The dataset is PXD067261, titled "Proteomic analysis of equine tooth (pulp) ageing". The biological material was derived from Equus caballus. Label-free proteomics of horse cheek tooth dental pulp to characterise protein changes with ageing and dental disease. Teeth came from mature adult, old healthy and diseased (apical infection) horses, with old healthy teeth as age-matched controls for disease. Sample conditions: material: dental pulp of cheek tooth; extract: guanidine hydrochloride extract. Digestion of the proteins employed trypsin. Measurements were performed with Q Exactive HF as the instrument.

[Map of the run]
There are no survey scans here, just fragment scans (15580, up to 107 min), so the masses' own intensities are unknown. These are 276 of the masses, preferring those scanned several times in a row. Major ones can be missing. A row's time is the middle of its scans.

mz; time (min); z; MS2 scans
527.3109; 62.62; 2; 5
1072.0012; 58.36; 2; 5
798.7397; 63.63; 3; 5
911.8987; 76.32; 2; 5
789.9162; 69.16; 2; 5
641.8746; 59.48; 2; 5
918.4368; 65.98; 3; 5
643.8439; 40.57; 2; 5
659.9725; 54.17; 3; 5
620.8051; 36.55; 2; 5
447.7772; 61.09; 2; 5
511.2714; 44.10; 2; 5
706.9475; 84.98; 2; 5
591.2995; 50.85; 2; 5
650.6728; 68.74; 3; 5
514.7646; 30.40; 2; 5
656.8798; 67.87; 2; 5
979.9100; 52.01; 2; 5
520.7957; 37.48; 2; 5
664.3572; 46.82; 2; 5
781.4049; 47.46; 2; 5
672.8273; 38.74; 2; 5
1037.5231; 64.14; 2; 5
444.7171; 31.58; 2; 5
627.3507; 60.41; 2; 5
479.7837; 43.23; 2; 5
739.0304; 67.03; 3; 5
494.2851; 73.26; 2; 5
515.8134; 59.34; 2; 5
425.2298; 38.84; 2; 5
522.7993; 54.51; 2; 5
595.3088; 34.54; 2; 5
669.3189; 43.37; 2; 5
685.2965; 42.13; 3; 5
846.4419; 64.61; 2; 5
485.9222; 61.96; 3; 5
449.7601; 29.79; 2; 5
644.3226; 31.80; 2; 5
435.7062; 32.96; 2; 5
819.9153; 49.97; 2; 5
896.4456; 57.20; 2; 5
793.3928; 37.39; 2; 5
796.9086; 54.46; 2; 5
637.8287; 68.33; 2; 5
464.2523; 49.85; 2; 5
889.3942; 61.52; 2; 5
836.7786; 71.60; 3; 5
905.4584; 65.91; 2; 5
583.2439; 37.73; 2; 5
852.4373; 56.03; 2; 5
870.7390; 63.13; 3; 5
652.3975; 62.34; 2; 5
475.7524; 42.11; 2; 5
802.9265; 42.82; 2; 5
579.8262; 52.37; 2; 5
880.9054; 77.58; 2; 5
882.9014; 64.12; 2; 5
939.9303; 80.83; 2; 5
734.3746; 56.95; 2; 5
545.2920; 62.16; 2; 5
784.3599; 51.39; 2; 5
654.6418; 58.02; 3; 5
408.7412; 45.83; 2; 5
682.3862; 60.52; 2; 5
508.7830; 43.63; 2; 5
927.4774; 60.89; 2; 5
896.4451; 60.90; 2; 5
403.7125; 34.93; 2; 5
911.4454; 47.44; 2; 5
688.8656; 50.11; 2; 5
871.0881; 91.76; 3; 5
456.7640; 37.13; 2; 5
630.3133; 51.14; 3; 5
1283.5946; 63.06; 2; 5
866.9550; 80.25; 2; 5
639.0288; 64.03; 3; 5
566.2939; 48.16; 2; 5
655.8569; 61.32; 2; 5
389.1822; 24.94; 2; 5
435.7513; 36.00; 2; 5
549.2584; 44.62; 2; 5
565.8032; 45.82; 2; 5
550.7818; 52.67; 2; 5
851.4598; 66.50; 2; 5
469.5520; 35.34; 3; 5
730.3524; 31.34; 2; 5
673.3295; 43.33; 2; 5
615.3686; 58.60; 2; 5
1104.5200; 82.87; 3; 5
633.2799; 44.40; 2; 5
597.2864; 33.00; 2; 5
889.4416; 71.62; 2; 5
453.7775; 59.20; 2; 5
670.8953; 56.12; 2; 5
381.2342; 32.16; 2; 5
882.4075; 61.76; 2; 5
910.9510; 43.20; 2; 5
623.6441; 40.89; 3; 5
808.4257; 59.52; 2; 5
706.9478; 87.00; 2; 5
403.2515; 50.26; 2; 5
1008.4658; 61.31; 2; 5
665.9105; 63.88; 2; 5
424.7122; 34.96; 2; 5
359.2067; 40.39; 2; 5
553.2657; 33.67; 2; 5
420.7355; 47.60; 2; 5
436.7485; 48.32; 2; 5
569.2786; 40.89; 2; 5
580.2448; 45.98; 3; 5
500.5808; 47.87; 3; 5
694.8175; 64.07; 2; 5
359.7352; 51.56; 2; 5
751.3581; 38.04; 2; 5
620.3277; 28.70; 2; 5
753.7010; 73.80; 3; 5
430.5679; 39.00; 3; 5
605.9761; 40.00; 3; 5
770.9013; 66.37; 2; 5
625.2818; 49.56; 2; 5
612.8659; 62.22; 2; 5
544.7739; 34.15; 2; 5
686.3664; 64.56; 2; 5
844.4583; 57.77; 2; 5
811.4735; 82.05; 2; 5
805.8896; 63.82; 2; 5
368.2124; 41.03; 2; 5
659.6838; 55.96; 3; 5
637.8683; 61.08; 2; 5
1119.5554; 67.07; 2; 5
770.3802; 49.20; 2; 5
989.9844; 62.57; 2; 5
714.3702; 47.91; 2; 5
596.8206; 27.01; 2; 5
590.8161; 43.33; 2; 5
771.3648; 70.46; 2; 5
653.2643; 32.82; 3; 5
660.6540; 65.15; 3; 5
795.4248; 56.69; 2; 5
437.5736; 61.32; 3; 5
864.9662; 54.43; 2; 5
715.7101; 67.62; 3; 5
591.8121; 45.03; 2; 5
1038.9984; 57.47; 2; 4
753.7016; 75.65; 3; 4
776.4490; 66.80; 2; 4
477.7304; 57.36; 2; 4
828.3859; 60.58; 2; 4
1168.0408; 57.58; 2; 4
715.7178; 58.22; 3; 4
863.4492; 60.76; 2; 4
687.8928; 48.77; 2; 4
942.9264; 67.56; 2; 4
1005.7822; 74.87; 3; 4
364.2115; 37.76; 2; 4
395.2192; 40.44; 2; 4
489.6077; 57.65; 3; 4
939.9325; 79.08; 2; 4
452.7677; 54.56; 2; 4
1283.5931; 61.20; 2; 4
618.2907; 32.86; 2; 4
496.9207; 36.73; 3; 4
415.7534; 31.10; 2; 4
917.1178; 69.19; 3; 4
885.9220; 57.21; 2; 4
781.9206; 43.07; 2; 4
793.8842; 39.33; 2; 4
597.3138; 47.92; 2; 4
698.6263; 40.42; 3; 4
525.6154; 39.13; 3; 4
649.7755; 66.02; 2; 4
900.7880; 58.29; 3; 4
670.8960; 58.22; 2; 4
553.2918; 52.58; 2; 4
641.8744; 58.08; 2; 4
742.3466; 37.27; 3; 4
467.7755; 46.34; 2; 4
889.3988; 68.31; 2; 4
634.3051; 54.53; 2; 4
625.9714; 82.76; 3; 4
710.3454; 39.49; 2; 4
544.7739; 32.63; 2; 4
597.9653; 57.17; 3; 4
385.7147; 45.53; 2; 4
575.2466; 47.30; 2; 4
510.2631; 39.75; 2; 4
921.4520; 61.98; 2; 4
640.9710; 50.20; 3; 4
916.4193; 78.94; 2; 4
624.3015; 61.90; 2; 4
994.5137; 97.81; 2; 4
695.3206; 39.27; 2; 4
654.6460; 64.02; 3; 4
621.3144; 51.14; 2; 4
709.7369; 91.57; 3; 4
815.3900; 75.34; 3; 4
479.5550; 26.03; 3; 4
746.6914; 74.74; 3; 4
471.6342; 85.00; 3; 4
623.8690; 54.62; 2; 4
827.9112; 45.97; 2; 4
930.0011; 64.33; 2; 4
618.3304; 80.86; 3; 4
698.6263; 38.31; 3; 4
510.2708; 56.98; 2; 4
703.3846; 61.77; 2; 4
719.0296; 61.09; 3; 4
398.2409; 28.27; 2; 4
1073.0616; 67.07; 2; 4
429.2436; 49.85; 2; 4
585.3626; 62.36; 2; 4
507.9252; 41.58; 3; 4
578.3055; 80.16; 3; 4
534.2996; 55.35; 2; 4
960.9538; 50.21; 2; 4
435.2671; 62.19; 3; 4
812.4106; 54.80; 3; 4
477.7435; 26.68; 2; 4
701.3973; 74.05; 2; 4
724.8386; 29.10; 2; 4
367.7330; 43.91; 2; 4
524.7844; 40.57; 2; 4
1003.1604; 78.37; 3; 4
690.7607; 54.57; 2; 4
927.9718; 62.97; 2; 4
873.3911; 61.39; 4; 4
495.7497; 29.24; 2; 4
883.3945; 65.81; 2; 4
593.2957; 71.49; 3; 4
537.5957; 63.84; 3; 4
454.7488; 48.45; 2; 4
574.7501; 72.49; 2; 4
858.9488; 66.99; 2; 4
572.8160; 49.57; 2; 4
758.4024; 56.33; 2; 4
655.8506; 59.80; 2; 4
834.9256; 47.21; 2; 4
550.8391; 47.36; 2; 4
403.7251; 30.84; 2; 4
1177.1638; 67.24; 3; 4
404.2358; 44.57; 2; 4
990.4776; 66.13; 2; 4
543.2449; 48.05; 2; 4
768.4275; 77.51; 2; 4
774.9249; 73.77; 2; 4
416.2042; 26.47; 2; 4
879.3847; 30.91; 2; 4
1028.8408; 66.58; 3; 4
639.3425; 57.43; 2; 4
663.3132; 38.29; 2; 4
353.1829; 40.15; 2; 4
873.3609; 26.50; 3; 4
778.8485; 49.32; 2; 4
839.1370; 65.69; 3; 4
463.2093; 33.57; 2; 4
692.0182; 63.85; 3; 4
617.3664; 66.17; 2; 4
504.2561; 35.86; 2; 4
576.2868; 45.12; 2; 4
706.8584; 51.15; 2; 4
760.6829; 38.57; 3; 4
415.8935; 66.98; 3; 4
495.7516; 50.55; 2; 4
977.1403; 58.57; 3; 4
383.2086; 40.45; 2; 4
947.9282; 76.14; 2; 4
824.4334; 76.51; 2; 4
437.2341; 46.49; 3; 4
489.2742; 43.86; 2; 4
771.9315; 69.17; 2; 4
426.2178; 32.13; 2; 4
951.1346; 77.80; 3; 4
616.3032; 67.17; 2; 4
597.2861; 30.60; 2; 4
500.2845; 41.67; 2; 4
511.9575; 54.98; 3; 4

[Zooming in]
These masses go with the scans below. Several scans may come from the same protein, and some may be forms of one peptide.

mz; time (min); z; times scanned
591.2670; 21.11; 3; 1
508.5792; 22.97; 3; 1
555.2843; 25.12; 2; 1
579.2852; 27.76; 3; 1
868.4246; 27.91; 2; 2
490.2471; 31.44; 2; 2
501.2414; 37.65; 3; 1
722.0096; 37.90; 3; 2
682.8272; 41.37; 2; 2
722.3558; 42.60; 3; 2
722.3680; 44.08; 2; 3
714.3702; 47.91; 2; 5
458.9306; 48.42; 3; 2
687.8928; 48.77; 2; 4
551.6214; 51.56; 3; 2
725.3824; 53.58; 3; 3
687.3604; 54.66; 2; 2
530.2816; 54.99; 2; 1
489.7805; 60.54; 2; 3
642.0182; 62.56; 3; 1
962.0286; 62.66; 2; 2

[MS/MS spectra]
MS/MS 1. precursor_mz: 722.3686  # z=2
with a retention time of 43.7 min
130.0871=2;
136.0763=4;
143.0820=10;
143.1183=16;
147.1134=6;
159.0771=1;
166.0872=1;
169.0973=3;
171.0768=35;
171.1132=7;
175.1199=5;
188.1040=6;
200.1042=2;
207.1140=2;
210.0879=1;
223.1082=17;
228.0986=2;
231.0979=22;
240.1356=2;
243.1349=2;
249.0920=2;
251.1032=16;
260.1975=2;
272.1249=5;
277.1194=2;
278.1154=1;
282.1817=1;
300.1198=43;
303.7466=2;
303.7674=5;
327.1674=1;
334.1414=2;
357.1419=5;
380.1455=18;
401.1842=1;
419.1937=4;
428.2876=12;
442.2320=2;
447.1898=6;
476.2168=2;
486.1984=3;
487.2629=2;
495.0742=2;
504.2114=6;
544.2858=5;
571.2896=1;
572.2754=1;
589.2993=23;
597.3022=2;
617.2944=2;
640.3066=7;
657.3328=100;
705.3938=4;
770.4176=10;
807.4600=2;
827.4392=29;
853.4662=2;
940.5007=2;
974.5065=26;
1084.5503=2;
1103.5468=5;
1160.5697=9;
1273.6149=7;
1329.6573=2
Top hit: GLP[+15.9949]GEFGLP[+15.9949]GP[+15.9949]AGAR
Conf.: 75%
Fragment ions:
- y1, 175.12
- y5, 487.26
- y6, 544.29
- y7, 657.33
- y8, 770.42
- y9, 827.44
- y10, 974.51
- y11, 1103.55
- y12, 1160.57
- y13, 1273.61
- b2, 171.11
- b6, 617.29
- y7-NH3, 640.31
- y12-NH3(2+), 572.28
- a2, 143.12
- a6, 589.30
- int P[+15.9949]G-CO, 143.08
- int P[+15.9949]G, 171.08
- int AGA, 200.10
- int EF, 277.12
- int P[+15.9949]GE, 300.12
- int GEF, 334.14
- int P[+15.9949]GEF, 447.19
- int P[+15.9949]GEFG, 504.21

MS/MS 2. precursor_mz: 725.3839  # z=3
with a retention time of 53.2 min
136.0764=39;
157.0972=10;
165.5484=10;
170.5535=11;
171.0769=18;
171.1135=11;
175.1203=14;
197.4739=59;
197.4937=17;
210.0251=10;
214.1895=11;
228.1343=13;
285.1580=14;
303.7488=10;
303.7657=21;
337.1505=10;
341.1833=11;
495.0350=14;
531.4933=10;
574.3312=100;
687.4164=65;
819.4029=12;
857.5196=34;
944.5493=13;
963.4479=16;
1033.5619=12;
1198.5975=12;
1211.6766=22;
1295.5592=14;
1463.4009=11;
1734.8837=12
Top hit: GSP[+15.9949]GPQGPP[+15.9949]GVP[+15.9949]GPSGLIGITGAR
Conf.: 30%
Fragment ions:
- y1, 175.12
- y6, 574.33
- y7, 687.42
- y9, 857.52
- y10, 944.55
- y13, 1211.68
- b11, 963.45
- int GV, 157.10
- int P[+15.9949]G, 171.08
- int GL, 171.11

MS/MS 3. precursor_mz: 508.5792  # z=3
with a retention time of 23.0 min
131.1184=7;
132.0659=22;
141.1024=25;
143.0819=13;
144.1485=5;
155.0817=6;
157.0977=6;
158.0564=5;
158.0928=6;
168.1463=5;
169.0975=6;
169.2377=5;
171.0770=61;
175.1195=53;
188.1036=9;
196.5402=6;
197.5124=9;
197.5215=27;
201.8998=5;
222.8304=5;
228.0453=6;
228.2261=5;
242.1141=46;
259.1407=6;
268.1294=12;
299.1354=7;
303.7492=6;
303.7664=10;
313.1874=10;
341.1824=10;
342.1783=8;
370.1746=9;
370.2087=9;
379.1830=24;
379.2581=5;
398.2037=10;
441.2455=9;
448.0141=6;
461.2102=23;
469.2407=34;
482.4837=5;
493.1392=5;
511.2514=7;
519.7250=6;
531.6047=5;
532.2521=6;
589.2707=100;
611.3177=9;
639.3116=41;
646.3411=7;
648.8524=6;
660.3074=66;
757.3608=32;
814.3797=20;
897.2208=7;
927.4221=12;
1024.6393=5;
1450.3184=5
Top hit: GAP[+15.9949]GAVGAP[+15.9949]GPAGANGDR
Conf.: 70%
Fragment ions:
- y1, 175.12
- y4, 461.21
- y5, 532.25
- y6, 589.27
- y7, 660.31
- y8, 757.36
- y8(2+), 379.18
- y9, 814.38
- y10, 927.42
- b3, 242.11
- b4, 299.14
- b5, 370.17
- b6, 469.24
- y1-NH3, 158.09
- a5, 342.18
- a6, 441.25
- int PA-CO, 141.10
- int P[+15.9949]G-CO, 143.08
- int GP, 155.08
- int VG, 157.10
- int PA, 169.10
- int P[+15.9949]G, 171.08
- int P[+15.9949]GP, 268.13
- int P[+15.9949]GAV, 341.18
- int P[+15.9949]GAVG, 398.20

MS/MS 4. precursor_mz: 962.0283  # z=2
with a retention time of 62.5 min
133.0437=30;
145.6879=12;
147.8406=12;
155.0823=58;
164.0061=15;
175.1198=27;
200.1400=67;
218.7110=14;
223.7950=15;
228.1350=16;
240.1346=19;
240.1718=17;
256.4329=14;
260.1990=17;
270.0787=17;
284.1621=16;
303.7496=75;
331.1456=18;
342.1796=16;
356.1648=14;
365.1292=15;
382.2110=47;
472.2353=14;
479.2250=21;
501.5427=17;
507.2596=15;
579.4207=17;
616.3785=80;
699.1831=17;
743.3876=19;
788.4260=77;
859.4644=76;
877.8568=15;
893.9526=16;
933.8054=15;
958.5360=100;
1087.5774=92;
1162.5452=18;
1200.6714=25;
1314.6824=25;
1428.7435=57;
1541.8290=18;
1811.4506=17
Top hit: NLPGINNLEVAGDVQLTR
Conf.: 90%
Fragment ions:
- y1, 175.12
- y5, 616.38
- y7, 788.43
- y8, 859.46
- y9, 958.54
- y10, 1087.58
- y11, 1200.67
- y13, 1428.74
- y14, 1541.83
- b2, 228.14
- b4, 382.21
- a2, 200.14
- int PG, 155.08
- int INN, 342.18

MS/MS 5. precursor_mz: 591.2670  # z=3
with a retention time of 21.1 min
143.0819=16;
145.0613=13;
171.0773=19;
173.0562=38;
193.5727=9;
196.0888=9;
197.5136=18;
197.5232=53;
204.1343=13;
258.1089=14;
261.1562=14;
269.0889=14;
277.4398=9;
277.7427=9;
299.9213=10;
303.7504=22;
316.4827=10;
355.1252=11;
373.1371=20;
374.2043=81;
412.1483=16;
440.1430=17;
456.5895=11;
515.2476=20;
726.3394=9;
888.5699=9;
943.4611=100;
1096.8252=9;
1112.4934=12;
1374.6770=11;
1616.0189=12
Top hit: DGNP[+15.9949]GSDGLP[+15.9949]GRDGAP[+15.9949]GGK
Conf.: 35%
Fragment ions:
- y2, 204.13
- y3, 261.16
- y4, 374.20
- y10, 943.46
- b2, 173.06
- b3-H2O, 269.09
- b5-NH3, 440.14
- a2, 145.06
- int P[+15.9949]G-CO, 143.08
- int P[+15.9949]G, 171.08
- int P[+15.9949]GS, 258.11
- int P[+15.9949]GSD, 373.14

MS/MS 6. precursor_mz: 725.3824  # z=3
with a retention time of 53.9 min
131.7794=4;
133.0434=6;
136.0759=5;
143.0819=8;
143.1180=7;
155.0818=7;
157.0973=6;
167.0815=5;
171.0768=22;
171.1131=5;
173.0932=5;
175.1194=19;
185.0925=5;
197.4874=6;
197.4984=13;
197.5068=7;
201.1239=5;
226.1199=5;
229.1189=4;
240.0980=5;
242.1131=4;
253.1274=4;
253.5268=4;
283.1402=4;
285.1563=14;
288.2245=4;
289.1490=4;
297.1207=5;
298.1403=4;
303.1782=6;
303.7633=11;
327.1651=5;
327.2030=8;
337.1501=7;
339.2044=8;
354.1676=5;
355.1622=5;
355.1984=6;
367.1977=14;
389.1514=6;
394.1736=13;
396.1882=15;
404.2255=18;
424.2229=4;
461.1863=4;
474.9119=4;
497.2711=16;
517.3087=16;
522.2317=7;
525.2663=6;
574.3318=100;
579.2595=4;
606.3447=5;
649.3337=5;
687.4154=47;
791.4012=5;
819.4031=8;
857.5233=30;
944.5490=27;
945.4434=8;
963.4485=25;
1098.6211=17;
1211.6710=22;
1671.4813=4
Top hit: GSP[+15.9949]GPQGPP[+15.9949]GVP[+15.9949]GPSGLIGITGAR
Conf.: 70%
Fragment ions:
- y1, 175.12
- y3, 303.18
- y4, 404.23
- y5, 517.31
- y6, 574.33
- y7, 687.42
- y9, 857.52
- y10, 944.55
- y12, 1098.62
- y13, 1211.67
- y13(2+), 606.34
- b11, 963.45
- b3-H2O, 240.10
- b4-H2O, 297.12
- b5-H2O, 394.17
- b6-H2O, 522.23
- b7-H2O, 579.26
- b11-H2O, 945.44
- int P[+15.9949]G-CO, 143.08
- int GL-CO, 143.12
- int GP, 155.08
- int GV, 157.10
- int PS-H2O, 167.08
- int P[+15.9949]G, 171.08
- int GL, 171.11
- int PS, 185.09
- int PQ, 226.12
- int GPS, 242.11
- int GPQ, 283.14
- int GVP[+15.9949]G, 327.17
- int SP[+15.9949]GP, 355.16
- int PSGL, 355.20
- int PP[+15.9949]GV, 367.20
- int P[+15.9949]GPQ, 396.19
- int P[+15.9949]GPSGL, 525.27

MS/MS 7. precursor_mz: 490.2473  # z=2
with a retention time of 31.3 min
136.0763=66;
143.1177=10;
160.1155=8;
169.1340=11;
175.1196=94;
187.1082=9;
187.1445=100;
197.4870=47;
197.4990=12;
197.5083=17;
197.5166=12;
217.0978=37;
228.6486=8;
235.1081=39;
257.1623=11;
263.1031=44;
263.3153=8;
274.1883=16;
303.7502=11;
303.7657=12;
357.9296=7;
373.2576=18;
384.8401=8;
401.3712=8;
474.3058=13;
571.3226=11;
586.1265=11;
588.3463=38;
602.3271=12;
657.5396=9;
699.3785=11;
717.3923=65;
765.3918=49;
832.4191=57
Top hit: FDENTVVR
Conf.: 99%
Fragment ions:
- y1, 175.12
- y2, 274.19
- y3, 373.26
- y4, 474.31
- y5, 588.35
- y6, 717.39
- y7, 832.42
- b2, 263.10
- y2-NH3, 257.16
- y4-H2O(2+), 228.65
- y5-NH3, 571.32
- y6-H2O, 699.38
- a2, 235.11

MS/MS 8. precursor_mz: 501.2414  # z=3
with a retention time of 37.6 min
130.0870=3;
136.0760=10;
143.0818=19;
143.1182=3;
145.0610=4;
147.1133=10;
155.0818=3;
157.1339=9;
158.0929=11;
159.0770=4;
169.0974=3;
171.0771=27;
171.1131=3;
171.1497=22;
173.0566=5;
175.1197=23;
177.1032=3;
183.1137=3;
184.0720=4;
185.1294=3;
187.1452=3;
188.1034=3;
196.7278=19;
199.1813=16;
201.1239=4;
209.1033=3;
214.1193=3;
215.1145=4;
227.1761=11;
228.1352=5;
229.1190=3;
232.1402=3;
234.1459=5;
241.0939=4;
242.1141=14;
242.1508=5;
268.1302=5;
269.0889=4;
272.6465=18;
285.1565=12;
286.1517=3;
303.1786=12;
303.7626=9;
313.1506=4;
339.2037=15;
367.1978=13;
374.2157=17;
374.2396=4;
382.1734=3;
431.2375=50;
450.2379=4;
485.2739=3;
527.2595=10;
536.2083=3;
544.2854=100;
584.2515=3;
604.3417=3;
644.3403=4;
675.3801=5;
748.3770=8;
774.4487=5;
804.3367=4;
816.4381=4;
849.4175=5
Top hit: GDGGPP[+15.9949]GVTGFP[+15.9949]GAAGR
Conf.: 70%
Fragment ions:
- y1, 175.12
- y2, 232.14
- y3, 303.18
- y4, 374.22
- y5, 431.24
- y6, 544.29
- y6(2+), 272.65
- y8, 748.38
- y9, 849.42
- b2, 173.06
- y1-NH3, 158.09
- y2-NH3, 215.11
- y3-NH3, 286.15
- y6-NH3, 527.26
- b4-H2O, 269.09
- b7-H2O, 536.21
- a2, 145.06
- int AA, 143.08
- int GP, 155.08
- int TG, 159.08
- int P[+15.9949]G, 171.08
- int VT-H2O, 183.11
- int VT, 201.12
- int P[+15.9949]GA, 242.11
- int GPP[+15.9949], 268.13
- int P[+15.9949]GAA, 313.15
- int PP[+15.9949]GV, 367.20

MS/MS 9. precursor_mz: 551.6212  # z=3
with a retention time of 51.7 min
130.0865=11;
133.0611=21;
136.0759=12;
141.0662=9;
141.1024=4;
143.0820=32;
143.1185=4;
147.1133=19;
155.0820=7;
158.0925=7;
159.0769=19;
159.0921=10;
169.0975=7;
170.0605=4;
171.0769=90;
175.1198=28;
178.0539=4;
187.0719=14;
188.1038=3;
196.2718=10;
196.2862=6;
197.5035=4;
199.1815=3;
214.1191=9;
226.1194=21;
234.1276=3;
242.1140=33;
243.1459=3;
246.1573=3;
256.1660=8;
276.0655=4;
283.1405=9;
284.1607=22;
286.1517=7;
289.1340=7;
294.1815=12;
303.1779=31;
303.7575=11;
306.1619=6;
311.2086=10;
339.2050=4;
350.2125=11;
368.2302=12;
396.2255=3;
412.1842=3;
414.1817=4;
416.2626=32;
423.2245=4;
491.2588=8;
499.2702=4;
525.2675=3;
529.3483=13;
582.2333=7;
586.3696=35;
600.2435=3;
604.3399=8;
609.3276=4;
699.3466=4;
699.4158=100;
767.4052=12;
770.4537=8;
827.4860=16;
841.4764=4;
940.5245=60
Top hit: GEMGPAGIP[+15.9949]GAP[+15.9949]GLIGAR
Conf.: 75%
Fragment ions:
- y1, 175.12
- y2, 246.16
- y3, 303.18
- y4, 416.26
- y5, 529.35
- y6, 586.37
- y7, 699.42
- y7(2+), 350.21
- y8, 770.45
- y10, 940.52
- b2, 187.07
- b7, 600.24
- y1-NH3, 158.09
- y3-NH3, 286.15
- b7-H2O, 582.23
- a2, 159.08
- int PA-CO, 141.10
- int P[+15.9949]G-CO, 143.08
- int GP, 155.08
- int PA, 169.10
- int P[+15.9949]G, 171.08
- int GPA, 226.12
- int P[+15.9949]GA, 242.11
- int GPAG, 283.14
- int GIP[+15.9949], 284.16
- int PAGI, 339.21
- int P[+15.9949]GAP[+15.9949]G, 412.18
- int P[+15.9949]GAP[+15.9949]GL, 525.27

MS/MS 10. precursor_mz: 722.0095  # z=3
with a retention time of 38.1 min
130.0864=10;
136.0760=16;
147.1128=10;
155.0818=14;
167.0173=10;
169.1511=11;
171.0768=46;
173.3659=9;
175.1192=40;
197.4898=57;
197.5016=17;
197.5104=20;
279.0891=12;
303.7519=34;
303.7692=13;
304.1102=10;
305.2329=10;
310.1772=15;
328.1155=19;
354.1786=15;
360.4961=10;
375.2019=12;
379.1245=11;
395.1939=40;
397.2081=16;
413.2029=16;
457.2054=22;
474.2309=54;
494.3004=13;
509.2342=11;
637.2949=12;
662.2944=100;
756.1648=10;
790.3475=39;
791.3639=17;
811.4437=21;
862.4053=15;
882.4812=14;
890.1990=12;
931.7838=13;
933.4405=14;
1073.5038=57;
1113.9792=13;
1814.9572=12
Top hit: GPAGAP[+15.9949]GPP[+15.9949]GAAGTP[+15.9949]GLQGMP[+15.9949]GER
Conf.: 25%
Other contenders: GPAGAP[+15.9949]GP[+15.9949]PGAAGTP[+15.9949]GLQGMP[+15.9949]GER (10%)
The site of the modification is ambiguous.
Fragment ions (first sequence):
- y1, 175.12
- y4, 474.23
- y6, 662.29
- y7, 790.35
- y10, 1073.50
- b2, 155.08
- b5, 354.18
- b10, 791.36
- b11, 862.41
- b12, 933.44
- y4-NH3, 457.21
- int P[+15.9949]G, 171.08
- int P[+15.9949]GPP[+15.9949]GA, 509.23

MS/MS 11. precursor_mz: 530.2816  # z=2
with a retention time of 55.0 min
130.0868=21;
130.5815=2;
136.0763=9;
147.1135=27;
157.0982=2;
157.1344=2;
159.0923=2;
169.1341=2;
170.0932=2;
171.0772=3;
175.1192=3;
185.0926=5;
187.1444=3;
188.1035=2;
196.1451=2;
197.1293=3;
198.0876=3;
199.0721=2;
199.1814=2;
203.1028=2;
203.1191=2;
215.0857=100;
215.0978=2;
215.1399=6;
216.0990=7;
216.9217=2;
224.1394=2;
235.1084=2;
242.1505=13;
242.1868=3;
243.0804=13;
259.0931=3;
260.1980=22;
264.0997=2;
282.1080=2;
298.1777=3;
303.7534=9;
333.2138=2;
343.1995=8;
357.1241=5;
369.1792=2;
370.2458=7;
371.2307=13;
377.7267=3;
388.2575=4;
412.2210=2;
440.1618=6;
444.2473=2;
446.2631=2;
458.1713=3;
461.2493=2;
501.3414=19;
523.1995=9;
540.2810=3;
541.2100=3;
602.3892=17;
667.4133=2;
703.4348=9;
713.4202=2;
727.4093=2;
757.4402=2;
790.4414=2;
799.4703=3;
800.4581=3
Top hit: C[+39.9949]VNTTLQIK
Conf.: 75%
Fragment ions:
- y1, 147.11
- y2, 260.20
- y3, 388.26
- y4, 501.34
- y5, 602.39
- y6, 703.43
- b2, 243.08
- b3, 357.12
- b4, 458.17
- y1-NH3, 130.09
- y2-H2O, 242.19
- y3-H2O, 370.25
- y3-NH3, 371.23
- y7-H2O, 799.47
- y7-NH3, 800.46
- b4-H2O, 440.16
- b5-H2O, 541.21
- a2, 215.09
- int TT-H2O, 185.09
- int TL-CO, 187.14
- int NT-CO, 188.10
- int TL-H2O, 197.13
- int NT-H2O, 198.09
- int TT, 203.10
- int TL, 215.14
- int NT, 216.10
- int LQ, 242.15
- int TLQ, 343.20
- int TTLQ, 444.25

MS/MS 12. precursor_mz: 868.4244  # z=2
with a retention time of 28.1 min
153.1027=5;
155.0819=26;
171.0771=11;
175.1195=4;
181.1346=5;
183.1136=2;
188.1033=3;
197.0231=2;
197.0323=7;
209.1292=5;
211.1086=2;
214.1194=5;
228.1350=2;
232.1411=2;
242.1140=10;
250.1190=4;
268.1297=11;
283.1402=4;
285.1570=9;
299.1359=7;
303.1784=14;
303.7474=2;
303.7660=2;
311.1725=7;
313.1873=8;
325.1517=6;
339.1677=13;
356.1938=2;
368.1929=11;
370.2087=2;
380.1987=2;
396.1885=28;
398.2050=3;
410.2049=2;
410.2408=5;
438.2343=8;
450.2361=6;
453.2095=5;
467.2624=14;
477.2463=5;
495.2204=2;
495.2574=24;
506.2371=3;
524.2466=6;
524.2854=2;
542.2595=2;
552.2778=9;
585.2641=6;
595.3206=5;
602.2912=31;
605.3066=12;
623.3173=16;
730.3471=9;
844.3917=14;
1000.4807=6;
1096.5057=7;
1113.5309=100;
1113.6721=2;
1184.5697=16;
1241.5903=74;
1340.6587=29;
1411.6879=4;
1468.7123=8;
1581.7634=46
Top hit: GPP[+15.9949]GAVGAP[+15.9949]GVNGAP[+15.9949]GEAGR
Conf.: 75%
Fragment ions:
- y1, 175.12
- y2, 232.14
- y3, 303.18
- y6, 602.29
- y8, 730.35
- y9, 844.39
- y11, 1000.48
- y12, 1113.53
- y13, 1184.57
- y14, 1241.59
- y15, 1340.66
- y16, 1411.69
- y17, 1468.71
- y18, 1581.76
- b2, 155.08
- b3, 268.13
- b4, 325.15
- b5, 396.19
- b6, 495.26
- b7, 552.28
- b8, 623.32
- y6-NH3, 585.26
- y12-NH3, 1096.51
- b3-H2O, 250.12
- b6-H2O, 477.25
- b8-H2O, 605.31
- a5, 368.19
- a6, 467.26
- a7, 524.29
- a8, 595.32
- int P[+15.9949]G, 171.08
- int PP[+15.9949]-CO, 183.11
- int PP[+15.9949], 211.11
- int VN, 214.12
- int GAV, 228.14
- int P[+15.9949]GA, 242.11
- int GAVG, 285.16
- int GAP[+15.9949]G, 299.14
- int PP[+15.9949]GA, 339.17
- int P[+15.9949]GAVG, 398.21
- int PP[+15.9949]GAV, 438.23

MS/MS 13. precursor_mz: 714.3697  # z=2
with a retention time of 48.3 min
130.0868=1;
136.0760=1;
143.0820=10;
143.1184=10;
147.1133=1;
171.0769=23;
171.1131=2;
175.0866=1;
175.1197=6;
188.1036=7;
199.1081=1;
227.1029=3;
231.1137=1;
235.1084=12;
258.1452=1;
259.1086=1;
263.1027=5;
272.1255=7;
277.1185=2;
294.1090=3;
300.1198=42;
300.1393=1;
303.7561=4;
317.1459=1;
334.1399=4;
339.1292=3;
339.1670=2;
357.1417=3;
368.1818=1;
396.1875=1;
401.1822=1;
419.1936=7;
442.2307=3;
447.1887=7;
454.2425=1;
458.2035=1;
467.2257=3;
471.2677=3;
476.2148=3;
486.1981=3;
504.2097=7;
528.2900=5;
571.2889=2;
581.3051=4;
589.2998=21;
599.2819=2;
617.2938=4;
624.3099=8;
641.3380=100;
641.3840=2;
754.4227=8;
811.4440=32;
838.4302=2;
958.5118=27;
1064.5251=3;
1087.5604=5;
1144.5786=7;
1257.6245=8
Top hit: GLP[+15.9949]GEFGLP[+15.9949]GPAGAR
Conf.: 90%
Fragment ions:
- y1, 175.12
- y5, 471.27
- y6, 528.29
- y7, 641.34
- y8, 754.42
- y9, 811.44
- y10, 958.51
- y11, 1087.56
- y12, 1144.58
- y13, 1257.62
- b2, 171.11
- b6, 617.29
- y5-NH3, 454.24
- y7-NH3, 624.31
- b6-H2O, 599.28
- a2, 143.12
- a6, 589.30
- int P[+15.9949]G-CO, 143.08
- int P[+15.9949]G, 171.08
- int EF-H2O, 259.11
- int EF, 277.12
- int P[+15.9949]GE, 300.12
- int GEF, 334.14
- int P[+15.9949]GPA, 339.17
- int P[+15.9949]GPAG, 396.19
- int P[+15.9949]GEF, 447.19
- int P[+15.9949]GPAGA, 467.23
- int P[+15.9949]GEFG, 504.21

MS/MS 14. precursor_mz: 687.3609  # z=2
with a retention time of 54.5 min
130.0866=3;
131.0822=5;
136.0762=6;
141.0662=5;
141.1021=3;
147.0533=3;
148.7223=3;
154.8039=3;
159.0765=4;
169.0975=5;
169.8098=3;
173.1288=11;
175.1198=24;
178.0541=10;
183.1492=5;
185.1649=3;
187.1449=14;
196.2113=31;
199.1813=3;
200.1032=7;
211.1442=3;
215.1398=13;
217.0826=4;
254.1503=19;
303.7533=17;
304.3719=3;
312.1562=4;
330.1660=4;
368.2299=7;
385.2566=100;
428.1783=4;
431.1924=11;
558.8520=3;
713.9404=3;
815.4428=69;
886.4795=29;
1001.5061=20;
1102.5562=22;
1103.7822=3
Top hit: GTITDAPAFDPLR
Conf.: 99%
Fragment ions:
- y1, 175.12
- y3, 385.26
- y7, 815.44
- y8, 886.48
- y9, 1001.51
- y10, 1102.56
- b2, 159.08
- y3-NH3, 368.23
- b2-H2O, 141.07
- b3-H2O, 254.15
- a2, 131.08
- int AP-CO, 141.10
- int AP, 169.10
- int PL-CO, 183.15
- int TI-CO, 187.14
- int PL, 211.14
- int TI, 215.14
- int TD, 217.08
- int ITD-H2O, 312.16
- int ITD, 330.17
- int PAFD, 431.19

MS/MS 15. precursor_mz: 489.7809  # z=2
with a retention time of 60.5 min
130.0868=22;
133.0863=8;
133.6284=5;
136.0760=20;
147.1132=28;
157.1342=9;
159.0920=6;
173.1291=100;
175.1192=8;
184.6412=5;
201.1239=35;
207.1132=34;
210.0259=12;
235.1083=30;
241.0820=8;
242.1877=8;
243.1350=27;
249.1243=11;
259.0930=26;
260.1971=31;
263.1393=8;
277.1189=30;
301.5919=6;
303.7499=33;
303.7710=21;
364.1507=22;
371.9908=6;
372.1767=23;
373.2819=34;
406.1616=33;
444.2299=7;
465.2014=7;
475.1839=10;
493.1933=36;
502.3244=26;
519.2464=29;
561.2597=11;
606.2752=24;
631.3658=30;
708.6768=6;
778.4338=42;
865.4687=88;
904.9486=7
Top hit: ISFEELLK
Conf.: 98%
Fragment ions:
- y1, 147.11
- y2, 260.20
- y3, 373.28
- y4, 502.32
- y5, 631.37
- y6, 778.43
- y7, 865.47
- b2, 201.12
- b5, 606.28
- y1-NH3, 130.09
- y2-H2O, 242.19
- a2, 173.13
- int SF-CO, 207.11
- int SF, 235.11
- int EE-H2O, 241.08
- int EL, 243.14
- int FE-CO, 249.12
- int EE, 259.09
- int FE, 277.12
- int SFE, 364.15
- int EEL, 372.18
- int FEE, 406.16
- int SFEE, 493.19
- int FEEL, 519.25

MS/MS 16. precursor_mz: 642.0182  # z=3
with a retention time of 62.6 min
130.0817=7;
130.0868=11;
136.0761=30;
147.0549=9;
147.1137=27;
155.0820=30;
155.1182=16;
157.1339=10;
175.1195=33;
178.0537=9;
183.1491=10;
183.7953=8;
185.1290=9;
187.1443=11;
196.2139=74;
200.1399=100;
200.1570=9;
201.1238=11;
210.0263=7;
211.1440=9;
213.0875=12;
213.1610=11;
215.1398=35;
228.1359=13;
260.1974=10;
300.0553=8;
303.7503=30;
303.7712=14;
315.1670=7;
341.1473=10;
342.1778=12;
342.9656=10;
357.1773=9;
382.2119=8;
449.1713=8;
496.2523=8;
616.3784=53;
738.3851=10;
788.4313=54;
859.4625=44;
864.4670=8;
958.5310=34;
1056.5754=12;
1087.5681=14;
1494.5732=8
Top hit: NLPGINNLEVAGDVQLTR with an M+1 precursor
Conf.: 90%
Fragment ions:
- y1, 175.12
- y5, 616.38
- y7, 788.43
- y8, 859.46
- y9, 958.53
- y10, 1087.57
- b2, 228.14
- b4, 382.21
- a2, 200.14
- int PG, 155.08
- int LP-CO, 183.15
- int LT-CO, 187.14
- int LP, 211.14
- int LT, 215.14
- int INN, 342.18
- int NLE, 357.18
- int PGINN, 496.25

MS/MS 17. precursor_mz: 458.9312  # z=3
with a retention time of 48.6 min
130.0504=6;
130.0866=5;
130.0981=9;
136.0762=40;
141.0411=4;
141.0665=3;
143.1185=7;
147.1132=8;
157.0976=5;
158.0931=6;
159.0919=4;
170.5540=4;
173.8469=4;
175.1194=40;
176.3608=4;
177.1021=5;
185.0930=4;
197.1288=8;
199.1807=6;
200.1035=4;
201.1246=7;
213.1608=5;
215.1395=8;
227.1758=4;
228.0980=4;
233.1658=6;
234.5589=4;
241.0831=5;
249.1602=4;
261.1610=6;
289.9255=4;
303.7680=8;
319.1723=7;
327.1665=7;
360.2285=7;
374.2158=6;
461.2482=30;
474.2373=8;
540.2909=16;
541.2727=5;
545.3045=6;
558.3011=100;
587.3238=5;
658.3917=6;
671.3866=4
Top hit: IFVSGTVLPSAQR
Conf.: 99%
Fragment ions:
- y1, 175.12
- y3, 374.22
- y4, 461.25
- y5, 558.30
- y6, 671.39
- b2, 261.16
- b3, 360.23
- y1-NH3, 158.09
- y5-H2O, 540.29
- y5-NH3, 541.27
- b6-H2O, 587.32
- a2, 233.17
- int PS-CO, 157.10
- int PS, 185.09
- int AQ, 200.10
- int TV, 201.12
- int VL, 213.16

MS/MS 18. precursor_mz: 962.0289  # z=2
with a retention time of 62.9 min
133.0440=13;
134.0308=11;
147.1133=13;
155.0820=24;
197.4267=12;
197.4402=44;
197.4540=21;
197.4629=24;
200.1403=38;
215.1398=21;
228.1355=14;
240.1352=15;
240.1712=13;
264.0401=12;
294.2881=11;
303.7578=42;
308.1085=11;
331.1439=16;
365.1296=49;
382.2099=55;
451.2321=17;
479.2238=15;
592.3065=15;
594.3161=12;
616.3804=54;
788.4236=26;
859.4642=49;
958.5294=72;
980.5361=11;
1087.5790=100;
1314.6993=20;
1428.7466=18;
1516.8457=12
The same precursor as scan 4 and at about the same time. Recurring here: scan 4's b2, b4, y5, y7, y8, y9, y10 and y13.
Top hit: NLPGINNLEVAGDVQLTR
Conf.: 90%
Fragment ions:
- y5, 616.38
- y7, 788.42
- y8, 859.46
- y9, 958.53
- y10, 1087.58
- y12, 1314.70
- y13, 1428.75
- b2, 228.14
- b4, 382.21
- b6-NH3, 592.31
- a2, 200.14
- int PG, 155.08
- int LT, 215.14

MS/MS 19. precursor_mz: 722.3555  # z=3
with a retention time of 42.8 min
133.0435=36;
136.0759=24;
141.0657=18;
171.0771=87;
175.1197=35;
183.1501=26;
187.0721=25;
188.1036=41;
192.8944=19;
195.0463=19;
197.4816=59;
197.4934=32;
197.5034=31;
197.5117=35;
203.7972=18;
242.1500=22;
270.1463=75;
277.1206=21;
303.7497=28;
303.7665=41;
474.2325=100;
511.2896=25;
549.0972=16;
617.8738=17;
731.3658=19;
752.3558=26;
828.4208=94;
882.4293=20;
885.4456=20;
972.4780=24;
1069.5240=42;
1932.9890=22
Top hit: GEP[+15.9949]GVLGAP[+15.9949]GTAGPSGPSGLP[+15.9949]GER
Conf.: 40%
Fragment ions:
- y1, 175.12
- y4, 474.23
- y7, 731.37
- y8, 828.42
- y9, 885.45
- y10, 972.48
- y11, 1069.52
- b2, 187.07
- int LGA, 242.15
- int P[+15.9949]GV, 270.15
- int P[+15.9949]GVLGA, 511.29

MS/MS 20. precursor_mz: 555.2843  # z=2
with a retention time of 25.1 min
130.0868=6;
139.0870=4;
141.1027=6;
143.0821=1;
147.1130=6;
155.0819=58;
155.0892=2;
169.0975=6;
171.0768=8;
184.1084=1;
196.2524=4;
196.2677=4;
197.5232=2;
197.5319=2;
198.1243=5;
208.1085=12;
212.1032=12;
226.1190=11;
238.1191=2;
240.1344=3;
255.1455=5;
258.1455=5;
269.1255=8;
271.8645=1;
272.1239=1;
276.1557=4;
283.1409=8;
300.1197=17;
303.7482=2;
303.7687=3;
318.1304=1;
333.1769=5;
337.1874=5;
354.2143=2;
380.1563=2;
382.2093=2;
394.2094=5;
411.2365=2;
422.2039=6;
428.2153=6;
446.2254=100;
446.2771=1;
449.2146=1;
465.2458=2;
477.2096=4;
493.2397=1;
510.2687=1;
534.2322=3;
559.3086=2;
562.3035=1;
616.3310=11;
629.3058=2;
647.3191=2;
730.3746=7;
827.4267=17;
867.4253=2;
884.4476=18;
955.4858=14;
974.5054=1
Top hit: GPAGPNGLP[+15.9949]GEK
Conf.: 90%
Fragment ions:
- y1, 147.11
- y2, 276.16
- y3, 333.18
- y4, 446.23
- y5, 559.31
- y6, 616.33
- y7, 730.37
- y8, 827.43
- y9, 884.45
- y10, 955.49
- b2, 155.08
- b3, 226.12
- b4, 283.14
- y1-NH3, 130.09
- y2-H2O, 258.15
- y4-H2O, 428.22
- y9-NH3, 867.43
- b3-H2O, 208.11
- b6-NH3, 477.21
- b7-NH3, 534.23
- b8-NH3, 647.32
- a3, 198.12
- a4, 255.15
- int PA-CO, 141.10
- int P[+15.9949]G-CO, 143.08
- int PA, 169.10
- int P[+15.9949]G, 171.08
- int PN-CO, 184.11
- int PN, 212.10
- int GPN, 269.13
- int P[+15.9949]GE, 300.12
- int PNGL, 382.21

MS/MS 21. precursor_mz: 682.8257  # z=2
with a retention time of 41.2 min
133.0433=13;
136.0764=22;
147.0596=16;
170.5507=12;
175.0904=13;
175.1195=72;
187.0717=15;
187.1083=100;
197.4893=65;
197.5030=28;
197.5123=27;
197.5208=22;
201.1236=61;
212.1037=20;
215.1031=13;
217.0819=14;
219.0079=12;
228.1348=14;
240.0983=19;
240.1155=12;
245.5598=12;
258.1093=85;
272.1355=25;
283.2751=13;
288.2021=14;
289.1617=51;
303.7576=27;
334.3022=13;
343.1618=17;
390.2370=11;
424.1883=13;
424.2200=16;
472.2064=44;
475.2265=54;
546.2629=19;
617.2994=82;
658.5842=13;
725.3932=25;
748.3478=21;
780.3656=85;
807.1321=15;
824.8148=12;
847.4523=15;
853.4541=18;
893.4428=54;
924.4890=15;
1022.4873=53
Top hit: DVQELYAAGENR
Conf.: 99%
Fragment ions:
- y1, 175.12
- y2, 289.16
- y4, 475.23
- y5, 546.26
- y6, 617.30
- y7, 780.37
- y8, 893.44
- y9, 1022.49
- b2, 215.10
- b3, 343.16
- b4, 472.21
- b6, 748.35
- y2-NH3, 272.14
- a2, 187.11
- int GE, 187.07
- int VQ, 228.13
- int QE-H2O, 240.10
- int QE, 258.11
- Y immonium, 136.08

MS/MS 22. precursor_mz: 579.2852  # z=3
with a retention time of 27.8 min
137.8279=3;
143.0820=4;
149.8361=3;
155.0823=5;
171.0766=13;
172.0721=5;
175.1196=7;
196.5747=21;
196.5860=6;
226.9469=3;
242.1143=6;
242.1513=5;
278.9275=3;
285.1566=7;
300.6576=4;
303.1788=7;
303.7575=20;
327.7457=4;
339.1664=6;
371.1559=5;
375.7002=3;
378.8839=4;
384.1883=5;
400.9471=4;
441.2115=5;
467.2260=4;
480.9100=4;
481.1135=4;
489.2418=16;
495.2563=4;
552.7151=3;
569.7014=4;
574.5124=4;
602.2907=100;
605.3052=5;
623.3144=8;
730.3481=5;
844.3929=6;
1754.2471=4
Top hit: GPP[+15.9949]GAVGAP[+15.9949]GVNGAP[+15.9949]GEAGR
Conf.: 35%
Other contenders: GP[+15.9949]PGAVGAP[+15.9949]GVNGAP[+15.9949]GEAGR (5%)
The site of the modification is ambiguous.
Fragment ions (first sequence):
- y1, 175.12
- y3, 303.18
- y5, 489.24
- y6, 602.29
- y8, 730.35
- y9, 844.39
- b2, 155.08
- b6, 495.26
- b8, 623.31
- b8-H2O, 605.31
- int P[+15.9949]G-CO, 143.08
- int P[+15.9949]G, 171.08
- int NG, 172.07
- int P[+15.9949]GA, 242.11
- int GAVG, 285.16
- int PP[+15.9949]GA, 339.17
- int AP[+15.9949]GE, 371.16
- int P[+15.9949]GVN, 384.19
- int P[+15.9949]GVNG, 441.21

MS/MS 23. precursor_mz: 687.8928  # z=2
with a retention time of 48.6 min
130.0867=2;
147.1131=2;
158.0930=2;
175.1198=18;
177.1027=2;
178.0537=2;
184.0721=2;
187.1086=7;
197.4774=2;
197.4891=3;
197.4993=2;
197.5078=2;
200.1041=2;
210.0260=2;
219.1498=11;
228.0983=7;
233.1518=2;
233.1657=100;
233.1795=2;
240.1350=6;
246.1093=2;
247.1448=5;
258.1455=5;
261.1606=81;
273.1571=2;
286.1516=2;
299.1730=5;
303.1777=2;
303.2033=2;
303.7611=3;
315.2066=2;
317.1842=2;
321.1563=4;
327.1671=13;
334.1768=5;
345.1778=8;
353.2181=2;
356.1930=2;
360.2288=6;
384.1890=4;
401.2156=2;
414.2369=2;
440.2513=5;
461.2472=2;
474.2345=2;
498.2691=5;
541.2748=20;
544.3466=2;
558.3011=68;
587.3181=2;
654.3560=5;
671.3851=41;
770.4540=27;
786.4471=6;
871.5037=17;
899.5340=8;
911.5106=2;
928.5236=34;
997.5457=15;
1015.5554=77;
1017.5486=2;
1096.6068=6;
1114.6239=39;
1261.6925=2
Same neutral mass as scan 17, in a different charge state and at about the same time. Shared peaks include that scan's b2, b3, y1, y4, y5 and y6.
Top hit: IFVSGTVLPSAQR
Conf.: 99%
Fragment ions:
- y1, 175.12
- y2, 303.18
- y4, 461.25
- y5, 558.30
- y6, 671.39
- y7, 770.45
- y8, 871.50
- y9, 928.52
- y10, 1015.56
- y11, 1114.62
- y12, 1261.69
- b2, 261.16
- b3, 360.23
- y1-NH3, 158.09
- y2-NH3, 286.15
- y5-NH3, 541.27
- y6-NH3, 654.36
- y10-H2O, 997.55
- y11-H2O, 1096.61
- b6-H2O, 587.32
- a2, 233.17
- int VS, 187.11
- int AQ, 200.10
- int FV-CO, 219.15
- int SGT-H2O, 228.10
- int GTV-H2O, 240.14
- int SGT, 246.11
- int FV, 247.14
- int GTV, 258.15
- int FVS, 334.18
- int VSGT, 345.18
- int PSAQ, 384.19
Probable second peptide in the scan: GSGFQLNQLQGVK (2+), giving y1 147.11, y3 303.20, y5 544.35, y7 786.45, y8 899.53

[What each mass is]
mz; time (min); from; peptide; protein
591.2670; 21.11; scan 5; DGNP[+15.9949]GSDGLP[+15.9949]GRDGAP[+15.9949]GGK (only a guess); COL3A1, if the peptide is right
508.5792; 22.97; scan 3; GAP[+15.9949]GAVGAP[+15.9949]GPAGANGDR (uncertain); COL1A2, if the peptide is right
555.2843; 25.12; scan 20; GPAGPNGLP[+15.9949]GEK; COL3A1
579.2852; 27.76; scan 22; GPP[+15.9949]GAVGAP[+15.9949]GVNGAP[+15.9949]GEAGR (only a guess); COL1A2, if the peptide is right
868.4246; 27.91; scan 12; GPP[+15.9949]GAVGAP[+15.9949]GVNGAP[+15.9949]GEAGR (uncertain); COL1A2, if the peptide is right
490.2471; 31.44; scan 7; FDENTVVR; Galectin (F6VTF3)
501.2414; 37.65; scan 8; GDGGPP[+15.9949]GVTGFP[+15.9949]GAAGR (uncertain); COL1A2, if the peptide is right
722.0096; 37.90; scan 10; GPAGAP[+15.9949]GPP[+15.9949]GAAGTP[+15.9949]GLQGMP[+15.9949]GER (only a guess); COL3A1, if the peptide is right
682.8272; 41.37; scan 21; DVQELYAAGENR; ANXA11
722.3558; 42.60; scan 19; GEP[+15.9949]GVLGAP[+15.9949]GTAGPSGPSGLP[+15.9949]GER (only a guess); COL1A2, if the peptide is right
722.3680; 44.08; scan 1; GLP[+15.9949]GEFGLP[+15.9949]GP[+15.9949]AGAR (uncertain); COL1A2, if the peptide is right
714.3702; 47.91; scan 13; GLP[+15.9949]GEFGLP[+15.9949]GPAGAR; COL1A2
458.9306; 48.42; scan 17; IFVSGTVLPSAQR; Galectin (F6VTF3)
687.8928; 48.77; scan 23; IFVSGTVLPSAQR; Galectin (F6VTF3)
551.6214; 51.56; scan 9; GEMGPAGIP[+15.9949]GAP[+15.9949]GLIGAR (uncertain); COL3A1, if the peptide is right
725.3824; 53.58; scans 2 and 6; GSP[+15.9949]GPQGPP[+15.9949]GVP[+15.9949]GPSGLIGITGAR (uncertain); COL3A1, if the peptide is right
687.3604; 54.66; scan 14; GTITDAPAFDPLR; ANXA11
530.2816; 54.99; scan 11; C[+39.9949]VNTTLQIK (uncertain); Adenylyl cyclase-associated protein (A0A9L0R5P4), if the peptide is right
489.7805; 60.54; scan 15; ISFEELLK; MSRA
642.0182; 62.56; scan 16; NLPGINNLEVAGDVQLTR with an M+1 precursor; Galectin (F6VTF3)
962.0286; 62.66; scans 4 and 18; NLPGINNLEVAGDVQLTR; Galectin (F6VTF3)

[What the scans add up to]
- Scans 4, 7, 16, 17, 18 and 23: 3 peptides of Galectin (LOC100058771, F6VTF3). These scans cover residues 257-269, 288-295 and 351-368 of its 371 residues.
- Scans 14 and 21: 2 peptides of Annexin (ANXA11, A0A9L0SHJ3). These scans cover residues 218-230 and 386-397 of its 531 residues.